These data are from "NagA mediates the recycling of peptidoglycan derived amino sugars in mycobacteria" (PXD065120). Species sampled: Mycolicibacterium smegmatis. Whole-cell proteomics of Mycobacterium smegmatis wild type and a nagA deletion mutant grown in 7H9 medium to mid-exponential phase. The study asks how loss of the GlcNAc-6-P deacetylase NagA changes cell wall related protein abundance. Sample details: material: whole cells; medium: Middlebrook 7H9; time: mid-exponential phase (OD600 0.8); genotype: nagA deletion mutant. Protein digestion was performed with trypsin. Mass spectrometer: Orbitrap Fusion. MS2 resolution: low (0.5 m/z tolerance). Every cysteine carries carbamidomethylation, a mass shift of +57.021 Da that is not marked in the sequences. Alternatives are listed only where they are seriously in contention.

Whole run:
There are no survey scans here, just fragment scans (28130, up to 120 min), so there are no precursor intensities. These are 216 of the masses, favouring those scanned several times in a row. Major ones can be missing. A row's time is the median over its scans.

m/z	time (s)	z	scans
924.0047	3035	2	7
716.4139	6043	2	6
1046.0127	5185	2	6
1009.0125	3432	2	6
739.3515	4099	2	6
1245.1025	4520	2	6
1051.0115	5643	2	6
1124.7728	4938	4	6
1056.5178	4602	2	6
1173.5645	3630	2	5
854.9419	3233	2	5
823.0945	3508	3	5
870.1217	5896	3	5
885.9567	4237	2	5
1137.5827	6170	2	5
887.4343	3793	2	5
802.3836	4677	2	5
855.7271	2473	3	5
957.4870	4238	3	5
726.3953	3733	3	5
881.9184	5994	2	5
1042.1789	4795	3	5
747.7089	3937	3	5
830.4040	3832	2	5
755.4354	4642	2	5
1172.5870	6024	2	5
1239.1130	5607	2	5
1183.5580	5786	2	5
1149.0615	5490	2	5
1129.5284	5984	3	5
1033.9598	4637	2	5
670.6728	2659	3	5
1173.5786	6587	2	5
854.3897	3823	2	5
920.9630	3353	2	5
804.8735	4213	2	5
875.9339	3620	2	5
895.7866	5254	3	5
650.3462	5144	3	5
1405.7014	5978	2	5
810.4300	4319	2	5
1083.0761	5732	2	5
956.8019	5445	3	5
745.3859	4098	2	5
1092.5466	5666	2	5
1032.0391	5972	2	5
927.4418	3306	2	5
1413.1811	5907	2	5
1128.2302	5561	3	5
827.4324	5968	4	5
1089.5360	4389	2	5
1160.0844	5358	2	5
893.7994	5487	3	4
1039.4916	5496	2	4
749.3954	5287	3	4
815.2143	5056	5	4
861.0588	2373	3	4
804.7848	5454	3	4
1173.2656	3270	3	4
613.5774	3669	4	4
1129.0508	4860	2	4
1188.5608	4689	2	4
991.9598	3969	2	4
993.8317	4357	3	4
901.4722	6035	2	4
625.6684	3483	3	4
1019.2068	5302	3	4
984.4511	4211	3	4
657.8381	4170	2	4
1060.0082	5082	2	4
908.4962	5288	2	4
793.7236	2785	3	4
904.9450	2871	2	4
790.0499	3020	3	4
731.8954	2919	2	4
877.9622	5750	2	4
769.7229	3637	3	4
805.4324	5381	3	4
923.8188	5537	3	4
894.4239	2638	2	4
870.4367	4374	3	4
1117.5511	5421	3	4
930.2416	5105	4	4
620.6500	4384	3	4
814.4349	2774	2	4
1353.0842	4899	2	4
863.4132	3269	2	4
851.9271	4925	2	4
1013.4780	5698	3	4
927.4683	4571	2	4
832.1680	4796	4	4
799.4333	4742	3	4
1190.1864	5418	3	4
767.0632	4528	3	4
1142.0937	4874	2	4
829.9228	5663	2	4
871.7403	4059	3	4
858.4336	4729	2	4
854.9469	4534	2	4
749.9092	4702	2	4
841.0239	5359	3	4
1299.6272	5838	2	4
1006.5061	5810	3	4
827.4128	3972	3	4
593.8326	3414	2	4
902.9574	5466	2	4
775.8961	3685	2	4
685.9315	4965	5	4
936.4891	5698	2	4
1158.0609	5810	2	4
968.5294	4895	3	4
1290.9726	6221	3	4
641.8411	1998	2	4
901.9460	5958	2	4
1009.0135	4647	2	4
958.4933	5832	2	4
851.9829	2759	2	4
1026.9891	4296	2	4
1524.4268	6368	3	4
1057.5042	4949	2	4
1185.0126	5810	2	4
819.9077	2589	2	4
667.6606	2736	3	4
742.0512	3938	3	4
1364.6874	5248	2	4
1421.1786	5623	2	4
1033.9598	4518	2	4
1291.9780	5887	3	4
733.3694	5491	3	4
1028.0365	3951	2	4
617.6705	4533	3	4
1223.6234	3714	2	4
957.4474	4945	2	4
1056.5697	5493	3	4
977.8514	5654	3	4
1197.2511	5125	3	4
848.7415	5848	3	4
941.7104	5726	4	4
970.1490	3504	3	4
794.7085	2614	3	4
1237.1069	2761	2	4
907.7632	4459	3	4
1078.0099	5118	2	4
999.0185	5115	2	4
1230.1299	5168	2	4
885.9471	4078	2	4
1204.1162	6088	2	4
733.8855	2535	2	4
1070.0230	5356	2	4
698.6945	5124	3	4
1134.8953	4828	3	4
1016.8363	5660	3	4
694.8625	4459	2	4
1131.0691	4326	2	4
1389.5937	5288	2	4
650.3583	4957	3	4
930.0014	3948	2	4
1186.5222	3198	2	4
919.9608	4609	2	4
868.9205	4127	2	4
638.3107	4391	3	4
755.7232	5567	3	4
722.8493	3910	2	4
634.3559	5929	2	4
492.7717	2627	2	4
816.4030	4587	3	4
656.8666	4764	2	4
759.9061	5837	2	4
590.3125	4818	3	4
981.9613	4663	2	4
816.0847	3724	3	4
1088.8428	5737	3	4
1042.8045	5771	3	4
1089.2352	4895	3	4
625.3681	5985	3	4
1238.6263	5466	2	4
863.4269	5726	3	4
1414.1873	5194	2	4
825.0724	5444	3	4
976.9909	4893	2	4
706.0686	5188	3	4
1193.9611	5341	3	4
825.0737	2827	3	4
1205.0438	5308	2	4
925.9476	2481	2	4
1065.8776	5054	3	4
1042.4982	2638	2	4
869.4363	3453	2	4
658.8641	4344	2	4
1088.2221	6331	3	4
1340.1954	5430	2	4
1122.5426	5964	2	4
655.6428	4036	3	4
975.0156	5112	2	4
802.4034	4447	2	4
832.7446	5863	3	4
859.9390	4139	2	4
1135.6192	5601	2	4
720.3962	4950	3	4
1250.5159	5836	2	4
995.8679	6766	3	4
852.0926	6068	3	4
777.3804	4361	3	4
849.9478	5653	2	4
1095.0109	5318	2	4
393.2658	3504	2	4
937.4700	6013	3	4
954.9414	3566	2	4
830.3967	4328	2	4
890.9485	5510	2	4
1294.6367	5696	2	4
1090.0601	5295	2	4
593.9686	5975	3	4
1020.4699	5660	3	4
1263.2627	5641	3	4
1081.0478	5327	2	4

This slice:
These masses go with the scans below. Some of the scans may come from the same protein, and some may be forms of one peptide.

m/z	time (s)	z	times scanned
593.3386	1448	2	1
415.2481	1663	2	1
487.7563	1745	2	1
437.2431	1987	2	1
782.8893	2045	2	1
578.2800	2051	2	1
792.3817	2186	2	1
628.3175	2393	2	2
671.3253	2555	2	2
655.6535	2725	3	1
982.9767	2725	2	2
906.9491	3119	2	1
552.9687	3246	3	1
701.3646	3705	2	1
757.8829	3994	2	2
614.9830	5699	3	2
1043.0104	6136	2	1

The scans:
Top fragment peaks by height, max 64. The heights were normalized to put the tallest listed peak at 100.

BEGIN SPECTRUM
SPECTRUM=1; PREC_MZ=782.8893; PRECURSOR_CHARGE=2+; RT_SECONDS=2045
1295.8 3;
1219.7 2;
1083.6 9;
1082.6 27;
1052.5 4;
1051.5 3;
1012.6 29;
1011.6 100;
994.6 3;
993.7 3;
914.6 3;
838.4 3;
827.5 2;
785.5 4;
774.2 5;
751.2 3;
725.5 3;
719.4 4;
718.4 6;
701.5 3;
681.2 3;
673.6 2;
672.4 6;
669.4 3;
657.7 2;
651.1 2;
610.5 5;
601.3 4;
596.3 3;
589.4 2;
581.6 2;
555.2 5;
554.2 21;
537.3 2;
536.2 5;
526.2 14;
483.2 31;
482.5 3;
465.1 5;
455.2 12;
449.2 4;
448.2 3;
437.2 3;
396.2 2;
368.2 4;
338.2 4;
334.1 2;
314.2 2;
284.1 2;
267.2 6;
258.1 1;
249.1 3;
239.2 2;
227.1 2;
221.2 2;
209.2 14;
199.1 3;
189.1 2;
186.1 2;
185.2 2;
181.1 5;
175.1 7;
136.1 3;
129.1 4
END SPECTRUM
Peptide call: DTEHAPELAAAQGVR [99%]
Fragment assignments: y1 at 175.1; a2 at 189.1; b2-18 at 199.1; y3-17 at 314.2; a4 at 455.2; b4-18 at 465.1; b4 at 483.2; a5 at 526.2; b5-18 at 536.2; b5-18+i at 537.3; b5 at 554.2; b5+i at 555.2; y6 at 601.3; y12^2 at 610.5; y7 at 672.4; y7+i at 673.6; y14^2 at 725.5; y8 at 785.5; y9 at 914.6; y10-18 at 993.7; y10 at 1011.6; y10+i at 1012.6; y11 at 1082.6; y11+i at 1083.6; y12 at 1219.7

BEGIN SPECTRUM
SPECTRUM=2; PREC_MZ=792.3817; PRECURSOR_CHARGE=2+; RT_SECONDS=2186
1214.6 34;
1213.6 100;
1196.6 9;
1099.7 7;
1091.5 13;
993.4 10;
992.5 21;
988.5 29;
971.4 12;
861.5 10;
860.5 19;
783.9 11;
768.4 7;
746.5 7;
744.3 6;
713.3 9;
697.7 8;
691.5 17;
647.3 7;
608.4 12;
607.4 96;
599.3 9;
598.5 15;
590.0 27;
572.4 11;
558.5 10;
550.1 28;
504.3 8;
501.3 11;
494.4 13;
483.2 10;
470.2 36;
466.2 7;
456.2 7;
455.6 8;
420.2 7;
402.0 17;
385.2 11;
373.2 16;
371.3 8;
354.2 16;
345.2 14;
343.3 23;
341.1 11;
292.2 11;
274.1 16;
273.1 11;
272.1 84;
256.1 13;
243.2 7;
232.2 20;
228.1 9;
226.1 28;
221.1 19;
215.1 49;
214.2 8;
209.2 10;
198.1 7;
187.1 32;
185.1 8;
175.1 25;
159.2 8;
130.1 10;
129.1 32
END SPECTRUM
Peptide call: DVGVPQQFQDHASR [99%]
Fragment assignments: y1 at 175.1; a2 at 187.1; b2-17 at 198.1; b2 at 215.1; b3 at 272.1; a4 at 343.3; b4 at 371.3; y4 at 470.2; y10-18^2 at 598.5; y10^2 at 607.4; y6 at 713.3; y7 at 860.5; y7+i at 861.5; y8-17 at 971.4; y8 at 988.5; y10 at 1213.6; y10+i at 1214.6

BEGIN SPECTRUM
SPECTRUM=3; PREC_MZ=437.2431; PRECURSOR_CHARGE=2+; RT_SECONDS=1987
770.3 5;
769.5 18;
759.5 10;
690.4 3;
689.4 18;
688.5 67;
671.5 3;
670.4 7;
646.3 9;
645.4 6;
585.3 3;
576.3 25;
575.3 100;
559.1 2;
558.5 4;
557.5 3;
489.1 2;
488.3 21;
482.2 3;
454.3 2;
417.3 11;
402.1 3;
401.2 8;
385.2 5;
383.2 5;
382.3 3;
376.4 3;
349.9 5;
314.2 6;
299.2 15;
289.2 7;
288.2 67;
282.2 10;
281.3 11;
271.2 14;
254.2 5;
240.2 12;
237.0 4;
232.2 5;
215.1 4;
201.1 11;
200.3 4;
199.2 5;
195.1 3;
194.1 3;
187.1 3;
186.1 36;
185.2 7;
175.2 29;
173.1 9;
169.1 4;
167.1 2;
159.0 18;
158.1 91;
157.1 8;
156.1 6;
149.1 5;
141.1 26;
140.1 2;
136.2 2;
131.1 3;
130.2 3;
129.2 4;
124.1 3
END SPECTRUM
Peptide call: NALSAELR [99%]
Fragment assignments: y1-18 at 157.1; a2 at 158.1; b2-17 at 169.1; y1 at 175.2; b2 at 186.1; a3 or y2-17 at 271.2; b3-18 at 281.3; y2 at 288.2; b3 at 299.2; y3 at 417.3; y4 at 488.3; y5 at 575.3; y5+i at 576.3; y6-18 at 670.4; y6 at 688.5; y6+i at 689.4; y7 at 759.5

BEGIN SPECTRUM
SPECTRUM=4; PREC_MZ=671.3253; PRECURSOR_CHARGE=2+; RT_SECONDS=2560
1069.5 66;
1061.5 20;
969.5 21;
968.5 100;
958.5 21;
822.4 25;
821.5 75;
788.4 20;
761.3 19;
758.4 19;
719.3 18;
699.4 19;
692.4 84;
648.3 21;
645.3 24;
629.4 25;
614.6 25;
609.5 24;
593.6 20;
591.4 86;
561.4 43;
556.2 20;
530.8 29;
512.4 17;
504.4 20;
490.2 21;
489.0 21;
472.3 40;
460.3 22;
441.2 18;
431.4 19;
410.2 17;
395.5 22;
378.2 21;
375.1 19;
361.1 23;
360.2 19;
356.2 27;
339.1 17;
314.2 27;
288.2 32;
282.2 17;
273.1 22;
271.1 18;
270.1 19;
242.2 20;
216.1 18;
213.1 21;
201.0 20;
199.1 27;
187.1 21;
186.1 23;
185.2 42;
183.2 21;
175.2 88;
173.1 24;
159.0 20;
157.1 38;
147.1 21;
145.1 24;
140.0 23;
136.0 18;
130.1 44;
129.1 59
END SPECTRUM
Peptide call: SGQTFETPVGYR [99%]
Fragment assignments: Imm-Y at 136.0; b2 at 145.1; y1-18 at 157.1; y1 at 175.2; b3 at 273.1; b4-18 at 356.2; y3-17 at 378.2; y5 at 591.4; y6 at 692.4; y7 at 821.5; y7+i at 822.4; y8 at 968.5; y8+i at 969.5; y9 at 1069.5

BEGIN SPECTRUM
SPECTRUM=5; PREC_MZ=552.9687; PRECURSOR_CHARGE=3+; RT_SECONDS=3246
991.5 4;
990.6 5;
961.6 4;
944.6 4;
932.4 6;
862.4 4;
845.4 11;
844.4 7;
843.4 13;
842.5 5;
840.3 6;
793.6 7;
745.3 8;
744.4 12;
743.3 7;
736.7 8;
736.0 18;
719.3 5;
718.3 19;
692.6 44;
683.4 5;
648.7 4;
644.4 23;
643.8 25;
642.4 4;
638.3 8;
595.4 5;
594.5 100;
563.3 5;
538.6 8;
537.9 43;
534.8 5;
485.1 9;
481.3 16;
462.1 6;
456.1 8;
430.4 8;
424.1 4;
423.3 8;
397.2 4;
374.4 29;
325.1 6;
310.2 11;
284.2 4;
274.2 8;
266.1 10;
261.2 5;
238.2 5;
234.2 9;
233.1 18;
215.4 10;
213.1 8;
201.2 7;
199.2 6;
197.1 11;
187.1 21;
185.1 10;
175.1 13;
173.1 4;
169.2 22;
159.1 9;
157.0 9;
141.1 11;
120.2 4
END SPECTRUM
Peptide call: ADSPVLLVDTTDRVR [99%]
Fragment assignments: y1-18 at 157.0; a2 at 159.1; b2-18 at 169.2; y1 at 175.1; b2 at 187.1; y2 at 274.2; y6^2 at 374.4; y3 at 430.4; b9^2 or y12-18^3 at 456.1; y8^2 at 481.3; y9^2 at 537.9; y10^2 at 594.5; y11^2 at 643.8; y12^2 or b13^2 at 692.6; y13^2 at 736.0; y14^2 at 793.6; y7-17 at 845.4; y7 at 862.4; y8 at 961.6

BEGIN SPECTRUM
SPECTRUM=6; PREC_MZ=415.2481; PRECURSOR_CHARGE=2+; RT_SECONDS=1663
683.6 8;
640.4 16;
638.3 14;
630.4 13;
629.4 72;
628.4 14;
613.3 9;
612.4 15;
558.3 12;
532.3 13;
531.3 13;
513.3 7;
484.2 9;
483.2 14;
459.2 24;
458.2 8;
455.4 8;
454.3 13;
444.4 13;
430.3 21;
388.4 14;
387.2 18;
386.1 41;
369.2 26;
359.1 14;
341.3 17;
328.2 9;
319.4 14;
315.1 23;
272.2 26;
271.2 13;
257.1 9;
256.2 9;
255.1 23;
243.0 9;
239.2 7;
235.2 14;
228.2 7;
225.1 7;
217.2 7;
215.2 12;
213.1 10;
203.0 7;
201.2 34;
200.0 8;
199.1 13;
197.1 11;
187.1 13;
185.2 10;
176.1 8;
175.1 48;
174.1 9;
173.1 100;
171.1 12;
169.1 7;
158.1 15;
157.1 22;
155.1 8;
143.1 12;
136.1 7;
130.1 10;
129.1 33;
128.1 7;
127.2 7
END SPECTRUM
Peptide call: TVAVGGGLR [90%]
Fragment assignments: y1-18 at 157.1; a2 at 173.1; y1 at 175.1; b2 at 201.2; b3 at 272.2; y3-17 at 328.2; y5 at 459.2; y6 at 558.3; y7-17 at 612.4; y7 at 629.4; y7+i at 630.4

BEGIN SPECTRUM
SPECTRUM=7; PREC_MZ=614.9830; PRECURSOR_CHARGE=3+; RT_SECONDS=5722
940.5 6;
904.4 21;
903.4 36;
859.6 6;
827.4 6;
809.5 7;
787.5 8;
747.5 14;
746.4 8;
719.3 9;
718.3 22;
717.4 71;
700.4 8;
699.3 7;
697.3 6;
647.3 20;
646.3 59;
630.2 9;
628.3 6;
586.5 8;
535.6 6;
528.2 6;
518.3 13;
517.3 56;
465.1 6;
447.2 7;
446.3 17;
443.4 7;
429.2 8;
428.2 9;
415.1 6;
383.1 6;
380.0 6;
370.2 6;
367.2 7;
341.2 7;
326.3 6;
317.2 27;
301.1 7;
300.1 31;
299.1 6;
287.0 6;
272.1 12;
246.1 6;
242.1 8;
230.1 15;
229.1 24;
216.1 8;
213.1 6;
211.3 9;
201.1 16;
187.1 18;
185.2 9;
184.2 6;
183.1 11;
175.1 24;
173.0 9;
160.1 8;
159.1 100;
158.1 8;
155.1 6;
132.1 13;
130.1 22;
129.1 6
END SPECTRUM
Peptide call: IDALQTGGALWAEAEAAR [99%]
Fragment assignments: y1-17 at 158.1; Imm-W at 159.1; y1 at 175.1; a2 at 201.1; b2 at 229.1; y2 at 246.1; a3 at 272.1; y3-18 at 299.1; b3 at 300.1; y3 at 317.2; y4-18 at 428.2; y4 at 446.3; y4+i at 447.2; y5 at 517.3; y5+i at 518.3; y6-18 at 628.3; y6 at 646.3; y6+i at 647.3; y7-17 at 700.4; y7 at 717.4; y7+i at 718.3; b9-18 at 809.5; b9 at 827.4; y8 at 903.4; y8+i at 904.4; b10 at 940.5

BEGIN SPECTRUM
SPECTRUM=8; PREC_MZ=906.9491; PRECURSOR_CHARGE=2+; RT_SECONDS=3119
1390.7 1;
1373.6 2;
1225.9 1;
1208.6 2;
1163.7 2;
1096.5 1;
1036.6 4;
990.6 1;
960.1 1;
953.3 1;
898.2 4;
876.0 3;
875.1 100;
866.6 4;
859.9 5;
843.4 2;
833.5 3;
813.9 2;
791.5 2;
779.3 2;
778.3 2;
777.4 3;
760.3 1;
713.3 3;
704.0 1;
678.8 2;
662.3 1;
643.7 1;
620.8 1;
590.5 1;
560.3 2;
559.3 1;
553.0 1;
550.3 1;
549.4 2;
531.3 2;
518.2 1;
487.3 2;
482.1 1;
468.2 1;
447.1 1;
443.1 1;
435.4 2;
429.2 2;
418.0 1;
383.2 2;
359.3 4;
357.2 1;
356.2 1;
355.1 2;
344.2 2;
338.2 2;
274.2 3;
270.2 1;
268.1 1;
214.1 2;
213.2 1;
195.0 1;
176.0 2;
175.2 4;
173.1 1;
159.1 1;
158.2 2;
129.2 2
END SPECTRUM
Peptide call: RM(+15.99)SLTGDYLSAQDALR [90%]
Fragment assignments: a1 at 129.2; y1 at 175.2; y3 at 359.3; b7 at 777.4; b7+i at 778.3; precursor-18^2 at 898.2

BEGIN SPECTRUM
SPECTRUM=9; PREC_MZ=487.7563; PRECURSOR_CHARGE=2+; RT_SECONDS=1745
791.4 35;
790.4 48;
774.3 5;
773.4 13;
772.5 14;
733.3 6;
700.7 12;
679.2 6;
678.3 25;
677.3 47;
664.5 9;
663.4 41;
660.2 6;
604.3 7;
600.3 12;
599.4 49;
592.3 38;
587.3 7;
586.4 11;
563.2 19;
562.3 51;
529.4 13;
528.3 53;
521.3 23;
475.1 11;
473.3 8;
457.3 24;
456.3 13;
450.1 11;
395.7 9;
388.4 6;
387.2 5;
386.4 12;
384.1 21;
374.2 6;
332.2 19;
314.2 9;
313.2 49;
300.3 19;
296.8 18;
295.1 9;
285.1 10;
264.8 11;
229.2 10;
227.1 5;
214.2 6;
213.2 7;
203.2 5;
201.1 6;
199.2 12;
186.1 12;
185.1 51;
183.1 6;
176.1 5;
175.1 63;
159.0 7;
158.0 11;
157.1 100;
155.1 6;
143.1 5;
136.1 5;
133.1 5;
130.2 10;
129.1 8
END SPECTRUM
Peptide call: ALLDSYHR [99%]
Fragment assignments: Imm-Y at 136.1; a2 or y1-18 at 157.1; y1 at 175.1; b2 at 185.1; y6^2 at 395.7; y3-18 at 457.3; y3 at 475.1; y4 at 562.3; y4+i at 563.2; y5-17 at 660.2; b6 at 663.4; b6+i at 664.5; y5 at 677.3; y5+i at 678.3; y6 at 790.4

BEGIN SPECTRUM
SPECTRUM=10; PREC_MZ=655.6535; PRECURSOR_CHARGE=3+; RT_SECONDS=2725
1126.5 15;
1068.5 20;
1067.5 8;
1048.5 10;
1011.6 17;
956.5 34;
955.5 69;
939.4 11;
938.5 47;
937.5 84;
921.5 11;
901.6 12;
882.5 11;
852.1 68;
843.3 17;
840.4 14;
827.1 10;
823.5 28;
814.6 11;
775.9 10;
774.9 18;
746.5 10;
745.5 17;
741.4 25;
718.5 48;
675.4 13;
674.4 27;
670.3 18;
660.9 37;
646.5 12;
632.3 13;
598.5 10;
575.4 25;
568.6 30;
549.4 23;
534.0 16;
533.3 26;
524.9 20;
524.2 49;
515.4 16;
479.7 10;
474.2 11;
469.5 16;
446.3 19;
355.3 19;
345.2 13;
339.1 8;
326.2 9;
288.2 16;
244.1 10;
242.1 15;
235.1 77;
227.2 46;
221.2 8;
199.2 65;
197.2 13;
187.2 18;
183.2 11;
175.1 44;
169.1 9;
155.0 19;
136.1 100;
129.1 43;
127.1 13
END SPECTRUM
Peptide call: YVGPIDGHDEHAVESALR [99%]
Fragment assignments: Imm-Y at 136.1; y1 at 175.1; a2 at 235.1; y2 at 288.2; y4 at 446.3; b10-18^2 at 533.3; y16^3 at 568.6; y5 at 575.4; y11^2 at 632.3; b12^2 at 646.5; y12^2 at 660.9; y6 at 674.4; y6+i at 675.4; y13^2 at 718.5; y7 at 745.5; y7+i at 746.5; y14^2 at 774.9; y15^2 at 823.5; y16^2 at 852.1; y8 at 882.5; y17^2 at 901.6; y9 at 1011.6; y10 at 1126.5

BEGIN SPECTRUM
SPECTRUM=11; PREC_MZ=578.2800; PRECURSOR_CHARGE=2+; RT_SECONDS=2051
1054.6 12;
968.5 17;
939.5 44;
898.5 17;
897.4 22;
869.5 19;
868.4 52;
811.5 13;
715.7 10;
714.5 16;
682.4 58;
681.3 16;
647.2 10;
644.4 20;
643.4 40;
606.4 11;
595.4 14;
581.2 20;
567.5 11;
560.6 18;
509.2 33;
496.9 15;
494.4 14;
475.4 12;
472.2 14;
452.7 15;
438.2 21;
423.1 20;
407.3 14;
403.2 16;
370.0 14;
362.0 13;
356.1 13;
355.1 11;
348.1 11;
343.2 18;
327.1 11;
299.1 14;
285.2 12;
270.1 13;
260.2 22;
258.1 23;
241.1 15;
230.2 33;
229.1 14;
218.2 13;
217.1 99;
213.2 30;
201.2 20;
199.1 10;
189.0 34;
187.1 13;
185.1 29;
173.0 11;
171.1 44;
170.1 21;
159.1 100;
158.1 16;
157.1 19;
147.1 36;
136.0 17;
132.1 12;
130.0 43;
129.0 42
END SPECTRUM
Peptide call: TDAGESTSFIK [99%]
Fragment assignments: y1-18 at 129.0; y1-17 at 130.0; y1 at 147.1; a2 at 189.0; b2-18 at 199.1; b2 at 217.1; y2 at 260.2; b3-18 at 270.1; b4-18 at 327.1; y3 at 407.3; y4 at 494.4; y5 at 595.4; y6 at 682.4; y7 at 811.5; y8 at 868.4; y8+i at 869.5; y9 at 939.5; y10 at 1054.6

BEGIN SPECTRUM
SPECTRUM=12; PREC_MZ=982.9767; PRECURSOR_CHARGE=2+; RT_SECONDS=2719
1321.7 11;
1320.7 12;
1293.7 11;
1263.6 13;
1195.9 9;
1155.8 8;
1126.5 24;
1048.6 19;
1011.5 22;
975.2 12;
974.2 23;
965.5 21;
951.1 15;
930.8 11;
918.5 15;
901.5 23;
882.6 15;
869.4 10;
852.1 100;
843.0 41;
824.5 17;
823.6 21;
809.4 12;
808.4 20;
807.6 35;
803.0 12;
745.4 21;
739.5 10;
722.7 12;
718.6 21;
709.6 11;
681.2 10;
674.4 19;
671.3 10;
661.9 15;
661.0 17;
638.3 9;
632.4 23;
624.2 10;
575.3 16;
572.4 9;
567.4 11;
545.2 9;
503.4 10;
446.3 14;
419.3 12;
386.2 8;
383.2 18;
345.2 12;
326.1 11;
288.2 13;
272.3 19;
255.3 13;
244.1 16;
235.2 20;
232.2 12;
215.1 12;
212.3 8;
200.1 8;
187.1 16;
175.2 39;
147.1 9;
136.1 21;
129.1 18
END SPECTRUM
Same neutral mass as scan 10, at another charge and at about the same time. Recurring here: scan 10's y9, y10, y11^2, y12^2, y13^2, y15^2, y16^2 and y17^2.
Peptide call: YVGPIDGHDEHAVESALR [99%]
Fragment assignments: y1 at 175.2; a2 at 235.2; y2 at 288.2; y4 at 446.3; y5 at 575.3; y11^2 at 632.4; y12^2 at 661.0; y6 at 674.4; y13^2 at 718.6; y7 at 745.4; y15^2 at 823.6; y16-18^2 at 843.0; y16^2 at 852.1; y8 at 882.6; y17^2 at 901.5; precursor-18^2 at 974.2; y9 at 1011.5; y10 at 1126.5; y11 at 1263.6; y12 at 1320.7; y12+i at 1321.7

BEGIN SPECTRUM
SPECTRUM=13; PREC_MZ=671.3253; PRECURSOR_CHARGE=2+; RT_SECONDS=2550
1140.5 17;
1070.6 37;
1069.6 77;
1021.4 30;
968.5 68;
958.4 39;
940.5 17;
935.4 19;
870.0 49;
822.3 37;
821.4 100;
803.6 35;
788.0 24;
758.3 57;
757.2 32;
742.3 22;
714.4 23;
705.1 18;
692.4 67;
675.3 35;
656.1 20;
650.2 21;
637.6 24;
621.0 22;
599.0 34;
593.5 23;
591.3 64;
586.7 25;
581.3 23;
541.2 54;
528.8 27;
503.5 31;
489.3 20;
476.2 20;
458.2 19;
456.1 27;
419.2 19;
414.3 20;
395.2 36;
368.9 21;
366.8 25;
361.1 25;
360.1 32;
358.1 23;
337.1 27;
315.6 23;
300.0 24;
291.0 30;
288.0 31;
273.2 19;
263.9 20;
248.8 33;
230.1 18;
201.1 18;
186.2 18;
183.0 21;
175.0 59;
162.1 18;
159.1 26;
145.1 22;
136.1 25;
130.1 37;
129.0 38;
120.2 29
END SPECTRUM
Same precursor as scan 4 and at about the same time. Recurring here: that scan's b2, b3, y1, y5, y6, y7, y8 and y9.
Peptide call: SGQTFETPVGYR [99%]
Fragment assignments: Imm-F at 120.2; Imm-Y at 136.1; b2 at 145.1; y1 at 175.0; b3 at 273.2; y3 at 395.2; y4-18 at 476.2; y5 at 591.3; b6 at 650.2; y6 at 692.4; y7 at 821.4; y7+i at 822.3; y8 at 968.5; y9 at 1069.6; y9+i at 1070.6

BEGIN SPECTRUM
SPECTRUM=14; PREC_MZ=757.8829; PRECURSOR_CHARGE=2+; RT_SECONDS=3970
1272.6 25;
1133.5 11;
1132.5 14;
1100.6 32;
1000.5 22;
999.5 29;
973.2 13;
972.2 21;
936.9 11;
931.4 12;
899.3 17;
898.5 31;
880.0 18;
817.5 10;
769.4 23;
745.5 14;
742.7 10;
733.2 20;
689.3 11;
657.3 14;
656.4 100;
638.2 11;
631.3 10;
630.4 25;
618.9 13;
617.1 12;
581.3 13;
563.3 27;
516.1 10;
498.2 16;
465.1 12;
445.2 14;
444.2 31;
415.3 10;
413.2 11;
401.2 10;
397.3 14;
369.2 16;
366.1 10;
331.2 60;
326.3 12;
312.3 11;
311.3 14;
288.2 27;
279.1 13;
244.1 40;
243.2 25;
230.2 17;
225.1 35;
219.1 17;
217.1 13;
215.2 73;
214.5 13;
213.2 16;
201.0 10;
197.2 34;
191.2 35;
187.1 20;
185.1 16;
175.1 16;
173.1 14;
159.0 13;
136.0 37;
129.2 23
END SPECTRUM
Peptide call: ELGDTTELPDISPK [99%]
Fragment assignments: y1-18 at 129.2; a2 at 215.2; b2-18 at 225.1; b2 at 243.2; y2 at 244.1; y3 at 331.2; b4 at 415.3; y4 at 444.2; b5-18 at 498.2; b5 at 516.1; y6 at 656.4; y6+i at 657.3; y7 at 769.4; y8 at 898.5; y9 at 999.5; y9+i at 1000.5; y10 at 1100.6; y12 at 1272.6

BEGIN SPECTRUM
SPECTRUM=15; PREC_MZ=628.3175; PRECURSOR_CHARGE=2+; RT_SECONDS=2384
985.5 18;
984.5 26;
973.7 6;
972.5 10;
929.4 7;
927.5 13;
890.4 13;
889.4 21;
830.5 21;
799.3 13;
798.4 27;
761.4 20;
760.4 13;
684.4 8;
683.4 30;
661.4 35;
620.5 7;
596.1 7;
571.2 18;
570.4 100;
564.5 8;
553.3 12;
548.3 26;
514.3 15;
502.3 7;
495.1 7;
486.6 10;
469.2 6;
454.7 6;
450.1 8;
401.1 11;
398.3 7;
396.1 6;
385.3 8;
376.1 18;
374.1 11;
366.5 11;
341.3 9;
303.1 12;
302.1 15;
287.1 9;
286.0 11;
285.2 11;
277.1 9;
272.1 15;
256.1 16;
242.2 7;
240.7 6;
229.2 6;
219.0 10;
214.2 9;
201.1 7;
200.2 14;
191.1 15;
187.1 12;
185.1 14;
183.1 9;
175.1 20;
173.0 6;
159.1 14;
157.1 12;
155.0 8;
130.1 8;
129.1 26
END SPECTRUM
Peptide call: GDVGEDIPAVQR [99%]
Fragment assignments: b2-18 at 155.0; y1-18 at 157.1; b2 at 173.0; y1 at 175.1; b3 at 272.1; y2-18 at 285.2; y3-17 at 385.3; y5 at 570.4; y5+i at 571.2; y6 at 683.4; y6+i at 684.4; y7 at 798.4; y7+i at 799.3; y8 at 927.5; y9 at 984.5; y9+i at 985.5

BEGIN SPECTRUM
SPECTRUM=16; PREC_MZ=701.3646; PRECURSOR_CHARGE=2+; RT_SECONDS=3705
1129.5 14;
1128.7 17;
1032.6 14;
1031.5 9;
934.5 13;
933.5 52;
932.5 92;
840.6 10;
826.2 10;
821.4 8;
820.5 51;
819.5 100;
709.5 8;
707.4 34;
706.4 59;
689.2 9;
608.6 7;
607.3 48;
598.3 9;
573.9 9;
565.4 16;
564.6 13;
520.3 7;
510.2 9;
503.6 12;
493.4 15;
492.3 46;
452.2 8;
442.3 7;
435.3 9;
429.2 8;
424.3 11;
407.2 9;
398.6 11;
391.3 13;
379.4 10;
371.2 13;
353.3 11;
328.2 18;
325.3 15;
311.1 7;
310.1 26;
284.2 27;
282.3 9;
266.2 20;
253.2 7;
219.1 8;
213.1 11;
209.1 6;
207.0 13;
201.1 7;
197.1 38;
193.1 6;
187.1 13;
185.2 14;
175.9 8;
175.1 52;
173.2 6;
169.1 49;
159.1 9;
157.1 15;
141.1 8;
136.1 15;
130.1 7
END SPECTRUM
Relative to scan 5, this peptide measures about 255.17 Da lighter. The peaks in common include that scan's b2 and y1. Shifted by that mass, divided by the ion's charge: that scan's y7 to 607.3 (y5 here), y8 to 706.4 (y6 here), y13^2 to 608.6 (y11^2 here).
Peptide call: ADSPVLLVDTTDR [99%]
Fragment assignments: y1-18 at 157.1; a2 at 159.1; b2-18 at 169.1; y1 at 175.1; b2 at 187.1; b4 at 371.2; y3 at 391.3; a5 at 442.3; b5-18 at 452.2; y4 at 492.3; y4+i at 493.4; y5 at 607.3; y11^2 at 608.6; y6 at 706.4; y6+i at 707.4; y7 at 819.5; y7+i at 820.5; y8 at 932.5; y8+i at 933.5; y9 at 1031.5; y10 at 1128.7; y10+i at 1129.5

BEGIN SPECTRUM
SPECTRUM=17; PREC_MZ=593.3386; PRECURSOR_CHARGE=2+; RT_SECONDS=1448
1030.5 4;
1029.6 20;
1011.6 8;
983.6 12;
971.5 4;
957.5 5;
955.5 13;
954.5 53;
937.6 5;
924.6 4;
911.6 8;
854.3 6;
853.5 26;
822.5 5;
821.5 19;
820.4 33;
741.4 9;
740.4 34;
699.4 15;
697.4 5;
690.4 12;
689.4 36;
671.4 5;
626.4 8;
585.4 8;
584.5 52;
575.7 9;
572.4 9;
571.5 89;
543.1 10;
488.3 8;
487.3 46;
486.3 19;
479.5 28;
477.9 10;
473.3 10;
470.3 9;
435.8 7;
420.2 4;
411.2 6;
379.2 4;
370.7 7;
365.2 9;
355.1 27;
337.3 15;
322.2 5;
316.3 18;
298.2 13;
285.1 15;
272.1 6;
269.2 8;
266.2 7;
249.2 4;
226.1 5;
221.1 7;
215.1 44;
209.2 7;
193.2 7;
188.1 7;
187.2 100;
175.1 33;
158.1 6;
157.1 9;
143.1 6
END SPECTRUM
Peptide call: TLTLNRPQSR [99%]
Fragment assignments: y1-18 at 157.1; y1 at 175.1; a2 at 187.2; b2 at 215.1; b3-18 at 298.2; b3 at 316.3; y5^2 at 322.2; y6^2 at 379.2; b4-18 at 411.2; y7^2 at 435.8; y4-17 at 470.3; y8^2 at 486.3; y4 at 487.3; y4+i at 488.3; y9^2 or b5 at 543.1; precursor-18^2 at 584.5; y5-17 at 626.4; a6 at 671.4; b6 at 699.4; y6-17 at 740.4; y6-17+i at 741.4; y7-17 at 853.5; y7-17+i at 854.3; b8 at 924.6; y8-17 at 954.5; y8-17+i at 955.5; y8 at 971.5; a9 at 983.6; b9 at 1011.6

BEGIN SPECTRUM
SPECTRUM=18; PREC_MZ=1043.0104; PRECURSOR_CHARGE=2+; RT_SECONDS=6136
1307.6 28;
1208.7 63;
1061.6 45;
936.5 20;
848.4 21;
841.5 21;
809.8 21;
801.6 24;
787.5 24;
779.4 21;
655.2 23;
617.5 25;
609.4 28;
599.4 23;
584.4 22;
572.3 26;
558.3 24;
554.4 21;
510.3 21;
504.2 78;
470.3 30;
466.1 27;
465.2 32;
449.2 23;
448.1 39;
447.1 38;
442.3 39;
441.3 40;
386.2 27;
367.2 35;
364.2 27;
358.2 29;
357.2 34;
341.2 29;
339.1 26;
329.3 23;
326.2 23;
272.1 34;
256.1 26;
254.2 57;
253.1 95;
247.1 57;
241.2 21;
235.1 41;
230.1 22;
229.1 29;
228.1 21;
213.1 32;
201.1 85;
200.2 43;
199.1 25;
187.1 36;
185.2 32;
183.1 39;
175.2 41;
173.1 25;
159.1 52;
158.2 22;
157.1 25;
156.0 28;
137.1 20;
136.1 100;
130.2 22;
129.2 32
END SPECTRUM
Peptide call: ASGTSWTSVFSDELISQAAK [90%]
Fragment assignments: y1-18 at 129.2; y2-18 at 200.2; b5-18 at 386.2; y5 at 504.2; b6-18 at 572.3; y6-18 at 599.4; y6 at 617.5; y8-18 or y15^2 at 841.5; y10 at 1061.6; y11 at 1208.7; y12 at 1307.6

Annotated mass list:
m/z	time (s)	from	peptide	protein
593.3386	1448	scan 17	TLTLNRPQSR	echA16
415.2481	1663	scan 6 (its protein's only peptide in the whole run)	TVAVGGGLR	xylB (rests on one peptide)
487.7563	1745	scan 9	ALLDSYHR	echA16
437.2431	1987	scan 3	NALSAELR	echA16
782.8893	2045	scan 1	DTEHAPELAAAQGVR	accD3
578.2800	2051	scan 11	TDAGESTSFIK	Histidine kinase/HSP90-like ATPase domain-containing protein (I7GA44)
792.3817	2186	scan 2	DVGVPQQFQDHASR	dxs
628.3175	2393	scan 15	GDVGEDIPAVQR	dxs
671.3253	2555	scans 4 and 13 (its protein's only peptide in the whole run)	SGQTFETPVGYR	DUF385 domain-containing protein (I7G8Z3) (rests on one peptide)
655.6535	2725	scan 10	YVGPIDGHDEHAVESALR	dxs
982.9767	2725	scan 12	YVGPIDGHDEHAVESALR	dxs
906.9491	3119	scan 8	RM(+15.99)SLTGDYLSAQDALR	echA16
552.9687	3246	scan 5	ADSPVLLVDTTDRVR	echA16
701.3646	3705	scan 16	ADSPVLLVDTTDR	echA16
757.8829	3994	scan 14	ELGDTTELPDISPK	echA16
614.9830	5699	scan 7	IDALQTGGALWAEAEAAR	echA16
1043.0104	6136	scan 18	ASGTSWTSVFSDELISQAAK	dxs

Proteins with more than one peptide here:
- Scans 2, 10, 12, 15 and 18: 4 peptides of 1-deoxy-D-xylulose-5-phosphate synthase (dxs, A0QW19). These scans cover residues 246-263, 311-330, 474-485 and 585-598 of its 638 residues.
- Scans 3, 5, 7, 8, 9, 14, 16 and 17: 8 peptides of Enoyl-CoA hydratase, EchA16_2 (echA16, I7G714). These scans cover residues 5-37, 73-86, 154-169 and 203-228 of its 255 residues.